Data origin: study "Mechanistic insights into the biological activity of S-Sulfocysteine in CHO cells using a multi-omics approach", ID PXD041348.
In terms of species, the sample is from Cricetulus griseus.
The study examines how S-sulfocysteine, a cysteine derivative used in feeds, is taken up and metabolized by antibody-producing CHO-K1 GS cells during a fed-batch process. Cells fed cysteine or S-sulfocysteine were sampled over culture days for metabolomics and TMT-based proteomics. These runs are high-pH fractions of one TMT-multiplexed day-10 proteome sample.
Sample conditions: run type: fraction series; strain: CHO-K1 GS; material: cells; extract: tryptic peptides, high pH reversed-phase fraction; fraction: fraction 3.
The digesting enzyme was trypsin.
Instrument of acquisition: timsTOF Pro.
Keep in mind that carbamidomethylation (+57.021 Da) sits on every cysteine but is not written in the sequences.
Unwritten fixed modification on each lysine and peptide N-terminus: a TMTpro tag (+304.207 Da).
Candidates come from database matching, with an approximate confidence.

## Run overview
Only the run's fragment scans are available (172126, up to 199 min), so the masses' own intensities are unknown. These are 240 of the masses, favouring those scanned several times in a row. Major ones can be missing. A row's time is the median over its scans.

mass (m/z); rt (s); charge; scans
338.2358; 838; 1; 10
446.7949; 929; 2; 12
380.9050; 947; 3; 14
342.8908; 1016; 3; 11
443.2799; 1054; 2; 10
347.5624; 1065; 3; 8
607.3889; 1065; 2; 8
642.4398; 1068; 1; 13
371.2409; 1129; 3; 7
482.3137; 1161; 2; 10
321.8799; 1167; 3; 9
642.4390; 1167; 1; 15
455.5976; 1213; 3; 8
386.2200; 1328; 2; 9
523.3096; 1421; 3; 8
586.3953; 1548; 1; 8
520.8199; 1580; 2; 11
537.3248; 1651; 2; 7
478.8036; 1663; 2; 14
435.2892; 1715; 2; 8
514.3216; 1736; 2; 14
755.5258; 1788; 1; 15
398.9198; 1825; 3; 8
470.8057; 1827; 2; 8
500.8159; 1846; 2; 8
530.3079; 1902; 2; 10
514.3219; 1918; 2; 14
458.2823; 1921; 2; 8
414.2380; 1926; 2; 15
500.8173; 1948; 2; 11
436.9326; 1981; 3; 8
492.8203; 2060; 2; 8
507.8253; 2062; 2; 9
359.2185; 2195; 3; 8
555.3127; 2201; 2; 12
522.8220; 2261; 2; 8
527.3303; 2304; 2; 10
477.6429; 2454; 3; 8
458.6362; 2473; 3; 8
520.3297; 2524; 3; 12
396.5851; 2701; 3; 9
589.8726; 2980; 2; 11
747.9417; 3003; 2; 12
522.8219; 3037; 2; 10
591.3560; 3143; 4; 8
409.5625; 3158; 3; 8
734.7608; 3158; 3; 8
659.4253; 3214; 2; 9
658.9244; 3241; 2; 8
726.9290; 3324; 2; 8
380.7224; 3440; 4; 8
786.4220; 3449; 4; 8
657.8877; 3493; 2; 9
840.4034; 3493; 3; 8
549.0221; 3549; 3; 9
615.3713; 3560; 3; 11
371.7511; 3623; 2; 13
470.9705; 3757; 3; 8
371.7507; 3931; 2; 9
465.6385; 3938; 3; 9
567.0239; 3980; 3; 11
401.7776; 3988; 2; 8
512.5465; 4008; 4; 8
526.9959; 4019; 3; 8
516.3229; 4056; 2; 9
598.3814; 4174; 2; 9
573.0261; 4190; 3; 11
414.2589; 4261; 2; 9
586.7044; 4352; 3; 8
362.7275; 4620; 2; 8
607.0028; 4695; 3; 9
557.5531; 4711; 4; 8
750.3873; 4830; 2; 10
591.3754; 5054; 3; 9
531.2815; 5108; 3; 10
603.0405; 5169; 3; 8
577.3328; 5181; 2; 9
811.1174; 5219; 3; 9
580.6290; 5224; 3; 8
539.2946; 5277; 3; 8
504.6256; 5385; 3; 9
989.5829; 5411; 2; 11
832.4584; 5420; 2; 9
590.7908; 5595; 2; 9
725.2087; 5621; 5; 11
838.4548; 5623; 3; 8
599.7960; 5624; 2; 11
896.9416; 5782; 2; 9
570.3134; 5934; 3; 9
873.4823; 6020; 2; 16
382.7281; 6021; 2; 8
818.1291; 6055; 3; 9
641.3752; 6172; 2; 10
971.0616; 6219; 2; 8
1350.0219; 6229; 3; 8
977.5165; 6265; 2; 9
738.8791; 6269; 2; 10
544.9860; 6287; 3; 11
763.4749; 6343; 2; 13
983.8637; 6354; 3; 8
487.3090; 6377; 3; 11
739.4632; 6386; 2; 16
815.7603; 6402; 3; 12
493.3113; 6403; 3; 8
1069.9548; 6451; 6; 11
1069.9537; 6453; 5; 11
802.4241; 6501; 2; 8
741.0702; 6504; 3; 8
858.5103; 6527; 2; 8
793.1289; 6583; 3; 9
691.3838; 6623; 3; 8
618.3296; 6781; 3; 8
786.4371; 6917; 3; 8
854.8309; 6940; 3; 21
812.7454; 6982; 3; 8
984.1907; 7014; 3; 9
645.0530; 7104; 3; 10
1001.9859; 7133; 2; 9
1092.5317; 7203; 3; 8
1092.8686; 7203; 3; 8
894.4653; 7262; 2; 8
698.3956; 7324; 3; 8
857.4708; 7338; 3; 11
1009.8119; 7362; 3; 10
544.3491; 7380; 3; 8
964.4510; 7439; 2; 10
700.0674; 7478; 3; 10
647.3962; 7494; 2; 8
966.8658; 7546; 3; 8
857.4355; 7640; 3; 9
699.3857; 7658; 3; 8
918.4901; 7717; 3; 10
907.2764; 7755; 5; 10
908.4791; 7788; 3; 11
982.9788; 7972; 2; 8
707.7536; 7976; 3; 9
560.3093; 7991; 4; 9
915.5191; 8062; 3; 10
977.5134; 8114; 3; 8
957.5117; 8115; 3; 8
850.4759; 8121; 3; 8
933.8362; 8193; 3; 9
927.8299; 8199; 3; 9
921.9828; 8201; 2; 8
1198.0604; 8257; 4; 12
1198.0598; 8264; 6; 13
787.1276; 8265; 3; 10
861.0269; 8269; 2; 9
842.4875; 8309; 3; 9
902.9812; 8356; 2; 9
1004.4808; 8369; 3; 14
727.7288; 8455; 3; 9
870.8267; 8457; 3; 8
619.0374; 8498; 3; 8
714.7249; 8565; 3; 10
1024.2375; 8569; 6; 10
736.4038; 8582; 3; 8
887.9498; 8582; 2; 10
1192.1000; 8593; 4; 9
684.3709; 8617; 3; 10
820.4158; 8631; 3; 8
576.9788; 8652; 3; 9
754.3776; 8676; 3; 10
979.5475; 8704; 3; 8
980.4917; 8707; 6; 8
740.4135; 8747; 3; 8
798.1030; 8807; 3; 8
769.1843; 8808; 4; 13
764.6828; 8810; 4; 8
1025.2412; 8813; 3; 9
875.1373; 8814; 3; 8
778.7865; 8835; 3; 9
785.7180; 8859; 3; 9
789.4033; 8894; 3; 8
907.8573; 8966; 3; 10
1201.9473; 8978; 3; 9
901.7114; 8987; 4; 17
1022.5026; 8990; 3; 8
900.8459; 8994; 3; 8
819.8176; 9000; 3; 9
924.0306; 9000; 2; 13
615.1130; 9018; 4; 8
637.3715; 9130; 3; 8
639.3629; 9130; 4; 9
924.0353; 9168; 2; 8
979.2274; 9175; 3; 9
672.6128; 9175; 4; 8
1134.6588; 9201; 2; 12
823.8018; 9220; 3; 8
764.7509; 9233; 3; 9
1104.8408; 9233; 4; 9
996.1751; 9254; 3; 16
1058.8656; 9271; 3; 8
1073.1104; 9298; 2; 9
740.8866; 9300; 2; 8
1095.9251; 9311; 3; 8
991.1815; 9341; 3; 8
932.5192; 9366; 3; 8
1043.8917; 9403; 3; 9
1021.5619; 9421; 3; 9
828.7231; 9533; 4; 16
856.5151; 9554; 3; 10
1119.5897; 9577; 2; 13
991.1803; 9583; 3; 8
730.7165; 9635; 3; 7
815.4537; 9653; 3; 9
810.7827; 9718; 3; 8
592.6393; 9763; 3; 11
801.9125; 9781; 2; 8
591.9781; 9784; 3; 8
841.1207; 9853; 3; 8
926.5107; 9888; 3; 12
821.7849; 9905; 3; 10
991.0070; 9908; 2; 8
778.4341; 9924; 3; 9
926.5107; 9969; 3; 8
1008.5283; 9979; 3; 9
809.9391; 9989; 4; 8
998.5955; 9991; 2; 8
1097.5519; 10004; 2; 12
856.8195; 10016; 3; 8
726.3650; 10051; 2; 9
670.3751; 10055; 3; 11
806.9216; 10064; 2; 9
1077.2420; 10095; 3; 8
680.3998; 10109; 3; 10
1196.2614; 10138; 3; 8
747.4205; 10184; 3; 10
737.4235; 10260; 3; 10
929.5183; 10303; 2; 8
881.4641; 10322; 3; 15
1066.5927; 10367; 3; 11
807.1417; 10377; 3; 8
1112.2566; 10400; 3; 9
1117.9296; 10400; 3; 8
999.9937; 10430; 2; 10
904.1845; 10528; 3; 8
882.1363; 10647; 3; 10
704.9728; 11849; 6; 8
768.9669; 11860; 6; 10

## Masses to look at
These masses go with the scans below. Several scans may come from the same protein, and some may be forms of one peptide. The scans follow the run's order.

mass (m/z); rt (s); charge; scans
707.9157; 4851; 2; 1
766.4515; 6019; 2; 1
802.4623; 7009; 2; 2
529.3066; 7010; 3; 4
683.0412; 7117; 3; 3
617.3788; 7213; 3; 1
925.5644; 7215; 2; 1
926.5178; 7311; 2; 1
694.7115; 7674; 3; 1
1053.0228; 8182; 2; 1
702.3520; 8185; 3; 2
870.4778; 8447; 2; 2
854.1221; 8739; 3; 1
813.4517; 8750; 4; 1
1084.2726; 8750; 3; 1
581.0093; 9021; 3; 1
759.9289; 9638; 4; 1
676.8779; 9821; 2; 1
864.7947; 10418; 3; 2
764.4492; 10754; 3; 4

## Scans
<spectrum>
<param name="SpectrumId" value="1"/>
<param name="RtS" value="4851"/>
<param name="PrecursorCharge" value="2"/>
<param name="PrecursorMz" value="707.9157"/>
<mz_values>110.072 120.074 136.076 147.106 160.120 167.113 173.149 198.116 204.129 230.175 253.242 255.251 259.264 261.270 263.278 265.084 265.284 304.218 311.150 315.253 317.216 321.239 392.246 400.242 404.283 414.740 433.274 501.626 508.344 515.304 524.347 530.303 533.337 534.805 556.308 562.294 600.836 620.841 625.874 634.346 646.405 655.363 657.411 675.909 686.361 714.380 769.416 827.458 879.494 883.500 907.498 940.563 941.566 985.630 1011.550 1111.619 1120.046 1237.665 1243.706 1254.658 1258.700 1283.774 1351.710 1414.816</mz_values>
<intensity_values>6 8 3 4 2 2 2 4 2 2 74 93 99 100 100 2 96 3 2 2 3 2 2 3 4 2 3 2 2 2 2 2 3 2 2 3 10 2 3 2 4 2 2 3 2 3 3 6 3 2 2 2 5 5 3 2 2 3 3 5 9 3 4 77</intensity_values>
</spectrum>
Putative peptide: VELTCGK (75%)
Protein: N-acetylglucosamine-1-phosphotransferase subunit gamma (Gnptg, G3HBX0), if the peptide is right
Peak identities: 404.283: b1, 508.344: y2, 646.405: b3, 769.416: y4, 879.494: a5, 907.498: b5, 1011.550: y6, 1414.816: p

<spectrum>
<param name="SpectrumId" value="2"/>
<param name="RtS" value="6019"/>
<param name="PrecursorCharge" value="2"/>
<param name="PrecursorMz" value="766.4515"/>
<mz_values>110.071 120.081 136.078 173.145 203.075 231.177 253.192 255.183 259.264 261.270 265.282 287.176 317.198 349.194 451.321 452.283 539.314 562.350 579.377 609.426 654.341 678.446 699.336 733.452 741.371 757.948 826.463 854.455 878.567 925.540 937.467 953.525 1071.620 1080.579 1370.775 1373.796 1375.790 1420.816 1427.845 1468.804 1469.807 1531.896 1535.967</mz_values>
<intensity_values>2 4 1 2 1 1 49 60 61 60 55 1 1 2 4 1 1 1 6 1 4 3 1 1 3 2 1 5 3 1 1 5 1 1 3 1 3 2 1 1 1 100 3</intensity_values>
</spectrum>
Putative peptide: FSDSLVQK (90%)
Protein: DNA mismatch repair protein (Msh6, A0A9J7JJD7)
Peak identities: 120.081: Imm-F, 451.321: y1, 452.283: b1, 539.314: b2, 562.350: y2-NH3, 579.377: y2, 654.341: b3, 678.446: y3, 741.371: b4, 826.463: a5, 854.455: b5, 878.567: y5, 953.525: b6, 1531.896: p

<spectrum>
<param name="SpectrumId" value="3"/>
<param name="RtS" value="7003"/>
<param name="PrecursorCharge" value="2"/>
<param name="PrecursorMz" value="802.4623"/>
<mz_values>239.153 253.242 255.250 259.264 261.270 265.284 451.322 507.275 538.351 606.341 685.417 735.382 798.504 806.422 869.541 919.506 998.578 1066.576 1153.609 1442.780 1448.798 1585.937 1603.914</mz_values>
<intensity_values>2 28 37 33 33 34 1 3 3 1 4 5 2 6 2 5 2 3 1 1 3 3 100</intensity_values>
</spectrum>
Putative peptide: SDVEAIFSK (90%)
Protein: Heterogeneous nuclear ribonucleoprotein C (Hnrnpc, A0A061IJX8)
Peak identities: 451.322: y1, 507.275: b2, 538.351: y2, 606.341: b3, 685.417: y3, 735.382: b4, 798.504: y4, 806.422: b5, 869.541: y5, 919.506: b6, 998.578: y6, 1066.576: b7, 1153.609: b8, 1603.914: p

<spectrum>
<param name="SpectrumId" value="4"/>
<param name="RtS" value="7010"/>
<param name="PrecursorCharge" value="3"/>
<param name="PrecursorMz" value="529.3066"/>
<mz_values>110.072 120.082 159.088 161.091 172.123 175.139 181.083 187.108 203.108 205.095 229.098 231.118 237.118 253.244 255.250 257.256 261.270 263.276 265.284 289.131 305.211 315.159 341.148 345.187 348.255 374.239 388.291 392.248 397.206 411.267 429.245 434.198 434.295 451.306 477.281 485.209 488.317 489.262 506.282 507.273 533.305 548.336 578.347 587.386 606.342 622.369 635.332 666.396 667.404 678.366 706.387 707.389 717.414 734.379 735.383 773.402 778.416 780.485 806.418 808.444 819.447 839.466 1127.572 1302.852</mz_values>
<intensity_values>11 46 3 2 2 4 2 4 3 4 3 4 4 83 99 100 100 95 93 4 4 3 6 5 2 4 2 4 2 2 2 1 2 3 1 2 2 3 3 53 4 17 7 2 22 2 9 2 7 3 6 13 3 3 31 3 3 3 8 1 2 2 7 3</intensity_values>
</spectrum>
Compared with scan 3, this peptide measures about 18.01 Da lighter. The peaks in common include that scan's b2, b3, b4 and b5. Moved by the same mass: that scan's y3 to 667.404, y4 to 780.485.
Putative peptide: SDVEAIFS(-18.01)K (85%)
Protein: Heterogeneous nuclear ribonucleoprotein C (Hnrnpc, A0A061IJX8)
Peak identities: 120.082: Imm-F, 392.248: b1, 434.295: y1-NH3, 489.262: b2-H2O, 507.273: b2, 578.347: a3, 606.342: b3, 667.404: y3, 707.389: a4, 735.383: b4, 780.485: y4, 806.418: b5

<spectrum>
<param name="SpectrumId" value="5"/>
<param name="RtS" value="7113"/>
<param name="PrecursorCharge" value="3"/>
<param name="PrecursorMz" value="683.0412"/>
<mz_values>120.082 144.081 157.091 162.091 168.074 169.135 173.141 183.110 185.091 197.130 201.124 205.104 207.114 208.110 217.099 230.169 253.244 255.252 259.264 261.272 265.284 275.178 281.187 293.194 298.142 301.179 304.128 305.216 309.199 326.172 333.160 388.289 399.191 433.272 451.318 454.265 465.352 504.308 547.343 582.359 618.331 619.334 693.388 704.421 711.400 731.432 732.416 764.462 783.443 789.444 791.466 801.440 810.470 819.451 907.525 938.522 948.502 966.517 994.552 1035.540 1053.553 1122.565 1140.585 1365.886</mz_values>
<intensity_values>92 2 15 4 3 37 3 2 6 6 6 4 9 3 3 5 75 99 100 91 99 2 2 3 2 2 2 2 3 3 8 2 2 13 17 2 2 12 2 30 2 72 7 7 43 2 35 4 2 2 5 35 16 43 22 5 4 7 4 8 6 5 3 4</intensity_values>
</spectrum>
Putative peptide: QADLSFSSPVEMK (99%)
Protein: Heterogeneous nuclear ribonucleoprotein C (Hnrnpc, A0A061IJX8)
Peak identities: 120.082: Imm-F, 169.135: int PV-CO, 185.091: int SP, 197.130: int PV, 201.124: int LS, 305.216: tag ion, 326.172: int PVE, 433.272: b1, 451.318: y1, 454.265: y5^2, 504.308: b2, 582.359: y2, 619.334: b3, 693.388: y3-H2O, 704.421: a4, 711.400: y3, 732.416: b4, 801.440: b5-H2O, 810.470: y4, 819.451: b5, 907.525: y5, 938.522: a6, 948.502: b6-H2O, 966.517: b6, 994.552: y6, 1035.540: b7-H2O, 1053.553: b7, 1122.565: b8-H2O, 1140.585: b8

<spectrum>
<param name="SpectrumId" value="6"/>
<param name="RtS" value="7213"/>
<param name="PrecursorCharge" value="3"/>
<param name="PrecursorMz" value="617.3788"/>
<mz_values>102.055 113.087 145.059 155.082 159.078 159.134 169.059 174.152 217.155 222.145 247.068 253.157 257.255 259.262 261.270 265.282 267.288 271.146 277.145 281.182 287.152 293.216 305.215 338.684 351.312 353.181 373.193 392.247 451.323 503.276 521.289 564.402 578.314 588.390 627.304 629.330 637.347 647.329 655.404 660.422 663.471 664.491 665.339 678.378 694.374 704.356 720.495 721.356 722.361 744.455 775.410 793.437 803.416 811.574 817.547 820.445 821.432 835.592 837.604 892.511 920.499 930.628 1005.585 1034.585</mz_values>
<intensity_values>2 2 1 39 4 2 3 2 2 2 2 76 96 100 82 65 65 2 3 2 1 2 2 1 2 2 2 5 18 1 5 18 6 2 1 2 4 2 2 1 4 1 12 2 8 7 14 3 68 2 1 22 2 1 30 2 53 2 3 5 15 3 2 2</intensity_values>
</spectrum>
Putative peptide: SEGSGVVLPGVLK (99%)
Protein: DNA mismatch repair protein (Msh6, A0A9J7JJD7)
Peak identities: 102.055: Imm-E, 305.215: tag ion, 392.247: b1, 451.323: y1, 503.276: b2-H2O, 521.289: b2, 564.402: y2, 578.314: b3, 637.347: a4, 647.329: b4-H2O, 663.471: y3, 665.339: b4, 704.356: b5-H2O, 720.495: y4, 722.361: b5, 793.437: a6, 803.416: b6-H2O, 817.547: y5, 821.432: b6, 892.511: a7, 920.499: b7, 930.628: y6

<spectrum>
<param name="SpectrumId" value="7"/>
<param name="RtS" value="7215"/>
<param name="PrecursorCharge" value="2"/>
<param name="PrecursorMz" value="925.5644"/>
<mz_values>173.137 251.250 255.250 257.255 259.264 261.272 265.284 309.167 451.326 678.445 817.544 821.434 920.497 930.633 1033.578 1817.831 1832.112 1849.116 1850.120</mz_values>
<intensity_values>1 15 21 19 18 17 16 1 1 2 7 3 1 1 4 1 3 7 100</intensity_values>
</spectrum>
The same neutral mass as scan 6, at another charge and at about the same time. Shared peaks include scan 6's b6, b7, y1, y5 and y6.
Putative peptide: SEGSGVVLPGVLK (90%)
Protein: DNA mismatch repair protein (Msh6, A0A9J7JJD7)
Peak identities: 451.326: y1, 817.544: y5, 821.434: b6, 920.497: b7, 930.633: y6, 1033.578: b8, 1850.120: p

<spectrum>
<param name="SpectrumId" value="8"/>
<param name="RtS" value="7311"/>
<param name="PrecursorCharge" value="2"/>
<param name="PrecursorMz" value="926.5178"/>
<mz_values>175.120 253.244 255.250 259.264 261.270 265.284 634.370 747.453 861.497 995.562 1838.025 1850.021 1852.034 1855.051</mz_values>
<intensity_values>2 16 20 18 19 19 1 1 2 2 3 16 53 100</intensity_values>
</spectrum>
Putative peptide: TLLEEGYFSGK (60%)
Protein: DNA mismatch repair protein (Msh6, A0A9J7JJD7), if the peptide is right
Peak identities: 1852.034: p

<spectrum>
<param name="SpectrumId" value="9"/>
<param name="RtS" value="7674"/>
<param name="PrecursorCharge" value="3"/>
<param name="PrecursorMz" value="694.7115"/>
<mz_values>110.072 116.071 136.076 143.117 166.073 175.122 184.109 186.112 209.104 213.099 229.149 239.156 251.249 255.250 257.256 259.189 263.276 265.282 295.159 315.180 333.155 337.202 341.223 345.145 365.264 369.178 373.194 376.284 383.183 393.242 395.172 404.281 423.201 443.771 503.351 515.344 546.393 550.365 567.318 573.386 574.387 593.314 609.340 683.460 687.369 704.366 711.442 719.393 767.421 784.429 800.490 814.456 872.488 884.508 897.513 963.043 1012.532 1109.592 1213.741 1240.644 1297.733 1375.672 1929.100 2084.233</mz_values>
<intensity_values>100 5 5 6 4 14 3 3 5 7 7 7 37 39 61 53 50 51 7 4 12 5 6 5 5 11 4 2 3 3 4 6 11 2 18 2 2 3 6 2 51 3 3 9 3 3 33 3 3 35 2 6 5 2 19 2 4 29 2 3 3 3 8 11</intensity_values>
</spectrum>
Putative peptide: VVAHMMPDLPNVGLER (99%)
Protein: Elongator complex protein 3 (Elp3, G3I6L2)
Peak identities: 110.072: Imm-H, 175.122: y1, 376.284: a1, 404.281: b1, 503.351: b2, 546.393: a3, 574.387: b3, 593.314: b8^2, 687.369: y6, 711.442: b4, 784.429: y7, 897.513: y8, 1012.532: y9, 1109.592: y10, 1240.644: y11

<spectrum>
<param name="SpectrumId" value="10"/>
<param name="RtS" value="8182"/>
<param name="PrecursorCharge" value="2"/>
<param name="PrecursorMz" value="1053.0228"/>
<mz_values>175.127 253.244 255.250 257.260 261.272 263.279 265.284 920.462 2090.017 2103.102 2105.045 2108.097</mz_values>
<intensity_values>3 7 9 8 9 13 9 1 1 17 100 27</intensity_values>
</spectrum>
Putative peptide: TFPEMQFFQQENVR (60%)
Protein: TBC1 domain family member 5 (Tbc1d5, A0A9J7JAR7), if the peptide is right
Peak identities: 920.462: y7, 2105.045: p

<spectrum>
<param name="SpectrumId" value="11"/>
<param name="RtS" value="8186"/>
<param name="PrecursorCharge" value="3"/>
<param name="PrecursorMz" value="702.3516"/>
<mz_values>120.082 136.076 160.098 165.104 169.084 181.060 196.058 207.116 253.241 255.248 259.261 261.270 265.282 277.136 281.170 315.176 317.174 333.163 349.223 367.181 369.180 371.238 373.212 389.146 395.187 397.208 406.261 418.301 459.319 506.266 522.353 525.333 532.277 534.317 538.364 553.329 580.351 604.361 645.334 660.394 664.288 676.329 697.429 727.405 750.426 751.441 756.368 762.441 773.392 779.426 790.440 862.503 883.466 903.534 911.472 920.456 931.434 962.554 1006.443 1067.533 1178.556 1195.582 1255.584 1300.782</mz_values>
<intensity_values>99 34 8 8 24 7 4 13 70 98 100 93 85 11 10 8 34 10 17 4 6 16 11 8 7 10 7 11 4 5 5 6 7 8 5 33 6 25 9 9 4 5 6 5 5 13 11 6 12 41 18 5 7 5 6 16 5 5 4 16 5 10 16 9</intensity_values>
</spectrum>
Putative peptide: TFPEMQFFQQENVR (99%)
Protein: TBC1 domain family member 5 (Tbc1d5, A0A9J7JAR7)
Peak identities: 120.082: Imm-F, 389.146: int EMQ, 406.261: b1, 525.333: a2, 553.329: b2, 645.334: y5, 756.368: y6-NH3, 773.392: y6, 779.426: b4, 920.456: y7, 1067.533: y8, 1178.556: y9-NH3, 1195.582: y9

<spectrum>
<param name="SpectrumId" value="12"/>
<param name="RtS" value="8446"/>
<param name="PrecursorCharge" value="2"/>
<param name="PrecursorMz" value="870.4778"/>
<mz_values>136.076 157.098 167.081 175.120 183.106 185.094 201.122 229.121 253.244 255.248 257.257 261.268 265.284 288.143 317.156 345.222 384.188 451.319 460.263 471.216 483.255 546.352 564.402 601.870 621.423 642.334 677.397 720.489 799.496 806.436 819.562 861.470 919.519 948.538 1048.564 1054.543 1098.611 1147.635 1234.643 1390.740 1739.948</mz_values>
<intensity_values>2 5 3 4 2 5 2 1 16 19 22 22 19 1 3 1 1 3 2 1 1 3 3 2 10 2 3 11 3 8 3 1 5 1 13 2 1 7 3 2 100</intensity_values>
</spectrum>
Putative peptide: SYSPSDLVELVAR (90%)
Protein: Elongator complex protein 3 (Elp3, G3I6L2)
Peak identities: 136.076: Imm-Y, 175.120: y1, 345.222: y3, 642.334: b3, 799.496: y7, 861.470: p-H2O^2, 1054.543: b7, 1098.611: y10, 1739.948: p
Likely co-fragmented peptide: QLMELEVSSSPSAQVVGLK [z=3] - 451.319: y1, 546.352: b2, 564.402: y2, 621.423: y3, 677.397: b3, 720.489: y4, 806.436: b4, 819.562: y5, 919.519: b5, 1048.564: b6, 1147.635: b7

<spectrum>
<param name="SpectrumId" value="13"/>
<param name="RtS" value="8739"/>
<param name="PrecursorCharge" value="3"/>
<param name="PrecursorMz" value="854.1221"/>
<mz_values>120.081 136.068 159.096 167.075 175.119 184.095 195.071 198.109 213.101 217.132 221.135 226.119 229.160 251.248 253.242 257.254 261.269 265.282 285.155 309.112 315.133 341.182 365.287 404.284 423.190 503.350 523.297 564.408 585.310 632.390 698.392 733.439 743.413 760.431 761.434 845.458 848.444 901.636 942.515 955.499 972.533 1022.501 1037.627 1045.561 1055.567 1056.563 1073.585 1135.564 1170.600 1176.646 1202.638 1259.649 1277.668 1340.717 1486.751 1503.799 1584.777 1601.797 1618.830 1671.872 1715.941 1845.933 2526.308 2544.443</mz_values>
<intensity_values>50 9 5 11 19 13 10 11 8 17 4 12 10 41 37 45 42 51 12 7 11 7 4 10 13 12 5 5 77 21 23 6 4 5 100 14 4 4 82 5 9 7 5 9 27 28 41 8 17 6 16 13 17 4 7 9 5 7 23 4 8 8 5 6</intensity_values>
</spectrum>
Putative peptide: VVEEPNTFGLNNPFLPQANR (99%)
Protein: N-acetylglucosamine-1-phosphotransferase subunit gamma (Gnptg, G3HBX0)
Peak identities: 120.081: Imm-F, 175.119: y1, 226.119: int PQ, 285.155: int GLN, 341.182: y6-NH3^2, 404.284: b1, 503.350: b2, 585.310: y5, 632.390: b3, 698.392: y6, 733.439: a4, 761.434: b4, 845.458: y7, 848.444: p-NH3^3, 942.515: y8, 955.499: b6-NH3, 972.533: b6, 1055.567: b7-H2O, 1056.563: y9, 1073.585: b7, 1170.600: y10, 1202.638: b8-H2O, 1259.649: b9-H2O, 1277.668: b9, 1340.717: y12, 1601.797: b12-NH3, 1618.830: b12, 1845.933: b14-NH3

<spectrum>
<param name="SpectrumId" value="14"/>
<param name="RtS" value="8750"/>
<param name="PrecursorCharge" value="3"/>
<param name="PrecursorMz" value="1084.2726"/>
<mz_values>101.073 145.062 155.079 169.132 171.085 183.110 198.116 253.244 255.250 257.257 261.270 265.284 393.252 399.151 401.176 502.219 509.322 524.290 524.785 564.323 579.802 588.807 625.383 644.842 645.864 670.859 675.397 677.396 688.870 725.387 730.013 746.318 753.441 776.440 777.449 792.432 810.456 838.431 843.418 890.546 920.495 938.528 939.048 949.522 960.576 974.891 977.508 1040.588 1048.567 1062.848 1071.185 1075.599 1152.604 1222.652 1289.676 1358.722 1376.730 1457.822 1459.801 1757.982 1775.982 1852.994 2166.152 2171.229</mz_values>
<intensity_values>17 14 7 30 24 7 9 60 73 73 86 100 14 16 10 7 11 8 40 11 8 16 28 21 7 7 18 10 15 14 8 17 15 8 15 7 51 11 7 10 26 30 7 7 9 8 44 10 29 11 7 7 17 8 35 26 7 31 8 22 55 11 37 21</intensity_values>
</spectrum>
Putative peptide: GDVVTGSGAQLSVPVQALTDLQGQSSK (90%)
Protein: TBC1 domain family member 5 (Tbc1d5, A0A9J7JAR7)
Peak identities: 401.176: int QGQS, 625.383: y3, 675.397: b4, 753.441: y4, 776.440: b5, 810.456: y5, 920.495: b7, 938.528: y6, 949.522: a8, 977.508: b8, 1048.567: b9, 1358.722: b12-H2O, 1376.730: b12, 1757.982: y14-H2O, 1775.982: y14, 1852.994: b17-H2O

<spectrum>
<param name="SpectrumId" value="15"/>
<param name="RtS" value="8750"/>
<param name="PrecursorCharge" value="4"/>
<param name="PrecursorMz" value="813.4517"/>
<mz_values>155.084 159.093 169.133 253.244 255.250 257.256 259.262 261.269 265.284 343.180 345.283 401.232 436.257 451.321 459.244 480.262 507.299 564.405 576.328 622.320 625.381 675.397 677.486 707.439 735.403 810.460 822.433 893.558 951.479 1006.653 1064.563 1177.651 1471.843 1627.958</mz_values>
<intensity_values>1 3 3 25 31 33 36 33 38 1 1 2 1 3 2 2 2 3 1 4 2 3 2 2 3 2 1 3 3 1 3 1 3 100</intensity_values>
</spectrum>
Same neutral mass as scan 14, in a different charge state and at about the same time. The peaks in common include scan 14's b4, y3 and y5.
Putative peptide: GDVVTGSGAQLSVPVQALTDLQGQSSK (60%)
Protein: TBC1 domain family member 5 (Tbc1d5, A0A9J7JAR7), if the peptide is right
Peak identities: 451.321: y1, 576.328: b3, 625.381: y3, 675.397: b4, 810.460: y5

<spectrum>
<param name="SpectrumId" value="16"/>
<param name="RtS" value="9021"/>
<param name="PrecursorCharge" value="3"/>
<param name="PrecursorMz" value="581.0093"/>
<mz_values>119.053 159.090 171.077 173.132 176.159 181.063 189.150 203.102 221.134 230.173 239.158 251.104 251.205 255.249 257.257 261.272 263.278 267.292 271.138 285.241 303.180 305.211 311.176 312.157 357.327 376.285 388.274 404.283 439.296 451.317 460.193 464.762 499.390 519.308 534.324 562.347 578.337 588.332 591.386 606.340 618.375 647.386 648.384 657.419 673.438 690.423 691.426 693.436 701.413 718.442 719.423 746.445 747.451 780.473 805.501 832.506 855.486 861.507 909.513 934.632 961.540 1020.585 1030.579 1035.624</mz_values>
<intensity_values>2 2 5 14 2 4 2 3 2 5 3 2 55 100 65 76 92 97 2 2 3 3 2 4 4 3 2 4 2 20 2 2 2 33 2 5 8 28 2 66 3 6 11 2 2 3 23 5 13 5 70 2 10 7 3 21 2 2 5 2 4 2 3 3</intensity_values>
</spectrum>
Putative peptide: VDSLLESLEK (99%)
Protein: Heterogeneous nuclear ribonucleoprotein C (Hnrnpc, A0A061IJX8)
Peak identities: 305.211: tag ion, 376.285: a1, 404.283: b1, 451.317: y1, 519.308: b2, 562.347: y2-H2O, 578.337: a3, 588.332: b3-H2O, 606.340: b3, 691.426: a4, 693.436: y3, 701.413: b4-H2O, 719.423: b4, 780.473: y4, 832.506: b5, 909.513: y5, 961.540: b6, 1030.579: b7-H2O

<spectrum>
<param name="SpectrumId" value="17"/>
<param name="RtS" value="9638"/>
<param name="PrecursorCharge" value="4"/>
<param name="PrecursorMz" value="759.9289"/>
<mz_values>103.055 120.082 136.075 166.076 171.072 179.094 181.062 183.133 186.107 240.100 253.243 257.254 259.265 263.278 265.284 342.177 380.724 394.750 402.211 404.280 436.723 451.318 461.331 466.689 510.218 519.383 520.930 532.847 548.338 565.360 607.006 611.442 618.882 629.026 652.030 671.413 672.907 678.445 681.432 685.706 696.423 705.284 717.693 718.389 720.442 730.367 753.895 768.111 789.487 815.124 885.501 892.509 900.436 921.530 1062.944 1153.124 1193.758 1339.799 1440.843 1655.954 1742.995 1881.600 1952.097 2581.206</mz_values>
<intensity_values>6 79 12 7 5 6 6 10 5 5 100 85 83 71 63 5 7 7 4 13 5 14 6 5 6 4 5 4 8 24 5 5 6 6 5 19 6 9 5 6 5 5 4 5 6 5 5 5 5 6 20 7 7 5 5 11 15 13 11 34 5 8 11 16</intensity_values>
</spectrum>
Putative peptide: FIFPGISLDKSENSNTLNK (35%)
Protein: Tumor protein p63-regulated gene 1 protein (I79_000860, G3GT85), if the peptide is right
Peak identities: 120.082: Imm-F, 451.318: y1, 548.338: y2-NH3, 565.360: b2, 678.445: y3, 1742.995: y10

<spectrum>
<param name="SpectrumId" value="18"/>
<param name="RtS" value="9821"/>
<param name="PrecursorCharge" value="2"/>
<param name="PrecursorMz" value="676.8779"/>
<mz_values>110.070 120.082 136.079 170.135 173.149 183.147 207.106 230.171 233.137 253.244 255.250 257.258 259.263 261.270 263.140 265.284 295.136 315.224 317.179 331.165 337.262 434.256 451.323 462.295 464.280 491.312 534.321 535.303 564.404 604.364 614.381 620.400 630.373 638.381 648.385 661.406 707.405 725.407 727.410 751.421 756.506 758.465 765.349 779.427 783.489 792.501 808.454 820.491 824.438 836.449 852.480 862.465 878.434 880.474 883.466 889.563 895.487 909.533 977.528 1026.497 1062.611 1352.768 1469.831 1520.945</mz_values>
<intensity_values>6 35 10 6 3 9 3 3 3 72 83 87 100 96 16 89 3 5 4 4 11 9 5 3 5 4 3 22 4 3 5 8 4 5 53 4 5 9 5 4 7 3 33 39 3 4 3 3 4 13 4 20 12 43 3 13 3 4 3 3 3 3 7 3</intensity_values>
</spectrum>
Putative peptide: ETLMTPIPF (99%)
Protein: TBC1 domain family member 5 (Tbc1d5, A0A9J7JAR7)
Peak identities: 120.082: Imm-F, 263.140: y2, 434.256: b1, 535.303: b2, 630.373: b3-H2O, 648.385: b3, 779.427: b4, 852.480: a5, 862.465: b5-H2O, 880.474: b5, 977.528: b6

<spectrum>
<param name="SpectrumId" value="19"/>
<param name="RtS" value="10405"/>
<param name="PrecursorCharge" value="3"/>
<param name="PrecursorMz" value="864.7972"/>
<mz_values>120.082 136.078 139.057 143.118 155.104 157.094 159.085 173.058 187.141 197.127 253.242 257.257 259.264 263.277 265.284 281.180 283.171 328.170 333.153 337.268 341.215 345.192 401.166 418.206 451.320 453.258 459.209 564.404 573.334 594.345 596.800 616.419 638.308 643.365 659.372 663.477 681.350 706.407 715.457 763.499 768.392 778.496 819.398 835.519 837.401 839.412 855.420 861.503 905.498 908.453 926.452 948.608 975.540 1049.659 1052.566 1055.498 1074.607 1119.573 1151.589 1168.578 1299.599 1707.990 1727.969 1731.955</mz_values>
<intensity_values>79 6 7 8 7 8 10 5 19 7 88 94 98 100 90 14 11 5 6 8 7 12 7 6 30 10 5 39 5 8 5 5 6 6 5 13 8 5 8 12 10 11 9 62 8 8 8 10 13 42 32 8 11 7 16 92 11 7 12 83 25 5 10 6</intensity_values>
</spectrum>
Putative peptide: GGDFSSAELMMLTIGDVIK (99%)
Protein: Elongator complex protein 3 (Elp3, G3I6L2)
Peak identities: 120.082: Imm-F, 451.320: y1, 564.404: y2, 663.477: y3, 681.350: b4, 768.392: b5, 778.496: y4, 835.519: y5, 837.401: b6-H2O, 855.420: b6, 908.453: b7-H2O, 926.452: b7, 948.608: y6, 1049.659: y7, 1055.498: b8, 1168.578: b9, 1299.599: b10

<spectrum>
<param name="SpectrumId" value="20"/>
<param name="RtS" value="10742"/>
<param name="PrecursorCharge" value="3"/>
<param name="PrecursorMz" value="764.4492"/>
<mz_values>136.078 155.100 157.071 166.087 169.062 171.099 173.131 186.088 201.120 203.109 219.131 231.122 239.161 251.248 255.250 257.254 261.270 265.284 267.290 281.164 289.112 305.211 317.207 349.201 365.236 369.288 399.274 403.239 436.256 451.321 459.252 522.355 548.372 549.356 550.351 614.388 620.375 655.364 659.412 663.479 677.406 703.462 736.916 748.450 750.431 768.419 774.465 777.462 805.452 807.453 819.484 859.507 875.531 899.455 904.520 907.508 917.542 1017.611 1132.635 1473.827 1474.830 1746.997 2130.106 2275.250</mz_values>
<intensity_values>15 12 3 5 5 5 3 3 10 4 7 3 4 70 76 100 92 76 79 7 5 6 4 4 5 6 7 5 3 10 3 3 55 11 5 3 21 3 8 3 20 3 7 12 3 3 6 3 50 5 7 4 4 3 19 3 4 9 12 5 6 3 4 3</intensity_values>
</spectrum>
Putative peptide: MIAGQVLDINLAAEPK (99%)
Protein: Heterogeneous nuclear ribonucleoprotein C (Hnrnpc, A0A061IJX8)
Peak identities: 436.256: b1, 451.321: y1, 548.372: y2, 620.375: b3, 659.412: y3-H2O, 677.406: b4, 748.450: y4, 777.462: a5, 805.452: b5, 819.484: y5, 904.520: b6, 1017.611: b7, 1132.635: b8

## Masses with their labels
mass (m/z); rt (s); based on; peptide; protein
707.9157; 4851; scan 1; VELTCGK (uncertain); Gnptg, if the peptide is right
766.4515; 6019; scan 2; FSDSLVQK; Msh6
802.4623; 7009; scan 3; SDVEAIFSK; Hnrnpc
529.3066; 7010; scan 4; SDVEAIFS(-18.01)K; Hnrnpc
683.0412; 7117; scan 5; QADLSFSSPVEMK; Hnrnpc
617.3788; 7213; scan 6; SEGSGVVLPGVLK; Msh6
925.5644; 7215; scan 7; SEGSGVVLPGVLK; Msh6
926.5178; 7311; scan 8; TLLEEGYFSGK (uncertain); Msh6, if the peptide is right
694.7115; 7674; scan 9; VVAHMMPDLPNVGLER; Elp3
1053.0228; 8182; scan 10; TFPEMQFFQQENVR (uncertain); Tbc1d5, if the peptide is right
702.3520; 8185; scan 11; TFPEMQFFQQENVR; Tbc1d5
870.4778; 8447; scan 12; SYSPSDLVELVAR; Elp3
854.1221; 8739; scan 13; VVEEPNTFGLNNPFLPQANR; Gnptg
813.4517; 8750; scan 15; GDVVTGSGAQLSVPVQALTDLQGQSSK (uncertain); Tbc1d5, if the peptide is right
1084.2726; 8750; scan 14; GDVVTGSGAQLSVPVQALTDLQGQSSK; Tbc1d5
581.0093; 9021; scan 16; VDSLLESLEK; Hnrnpc
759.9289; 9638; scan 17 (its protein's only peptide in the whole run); FIFPGISLDKSENSNTLNK (only a guess); Tumor protein p63-regulated gene 1 protein (G3GT85), if the peptide is right (rests on one peptide)
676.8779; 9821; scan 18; ETLMTPIPF; Tbc1d5
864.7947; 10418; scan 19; GGDFSSAELMMLTIGDVIK; Elp3
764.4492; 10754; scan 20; MIAGQVLDINLAAEPK; Hnrnpc

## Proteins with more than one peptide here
- Scans 2, 6 and 7: 2 peptides of DNA mismatch repair protein (Msh6, A0A9J7JJD7). These scans cover residues 467-474 and 645-657 of its 1358 residues. Scan 8 may belong here too.
- Scans 3, 4, 5, 16 and 20: 4 peptides of Heterogeneous nuclear ribonucleoprotein C (Hnrnpc, A0A061IJX8). These scans cover residues 31-39, 74-89, 208-217 and 225-237 of its 314 residues.
- Scans 9, 12 and 19: 3 peptides of Elongator complex protein 3 (Elp3, G3I6L2). These scans cover residues 15-33, 290-305 and 348-360 of its 556 residues.
- Scans 11, 14 and 18: 3 peptides of TBC1 domain family member 5 (Tbc1d5, A0A9J7JAR7). These scans cover residues 170-183, 277-285 and 541-567 of its 822 residues. Scans 10 and 15 may belong here too.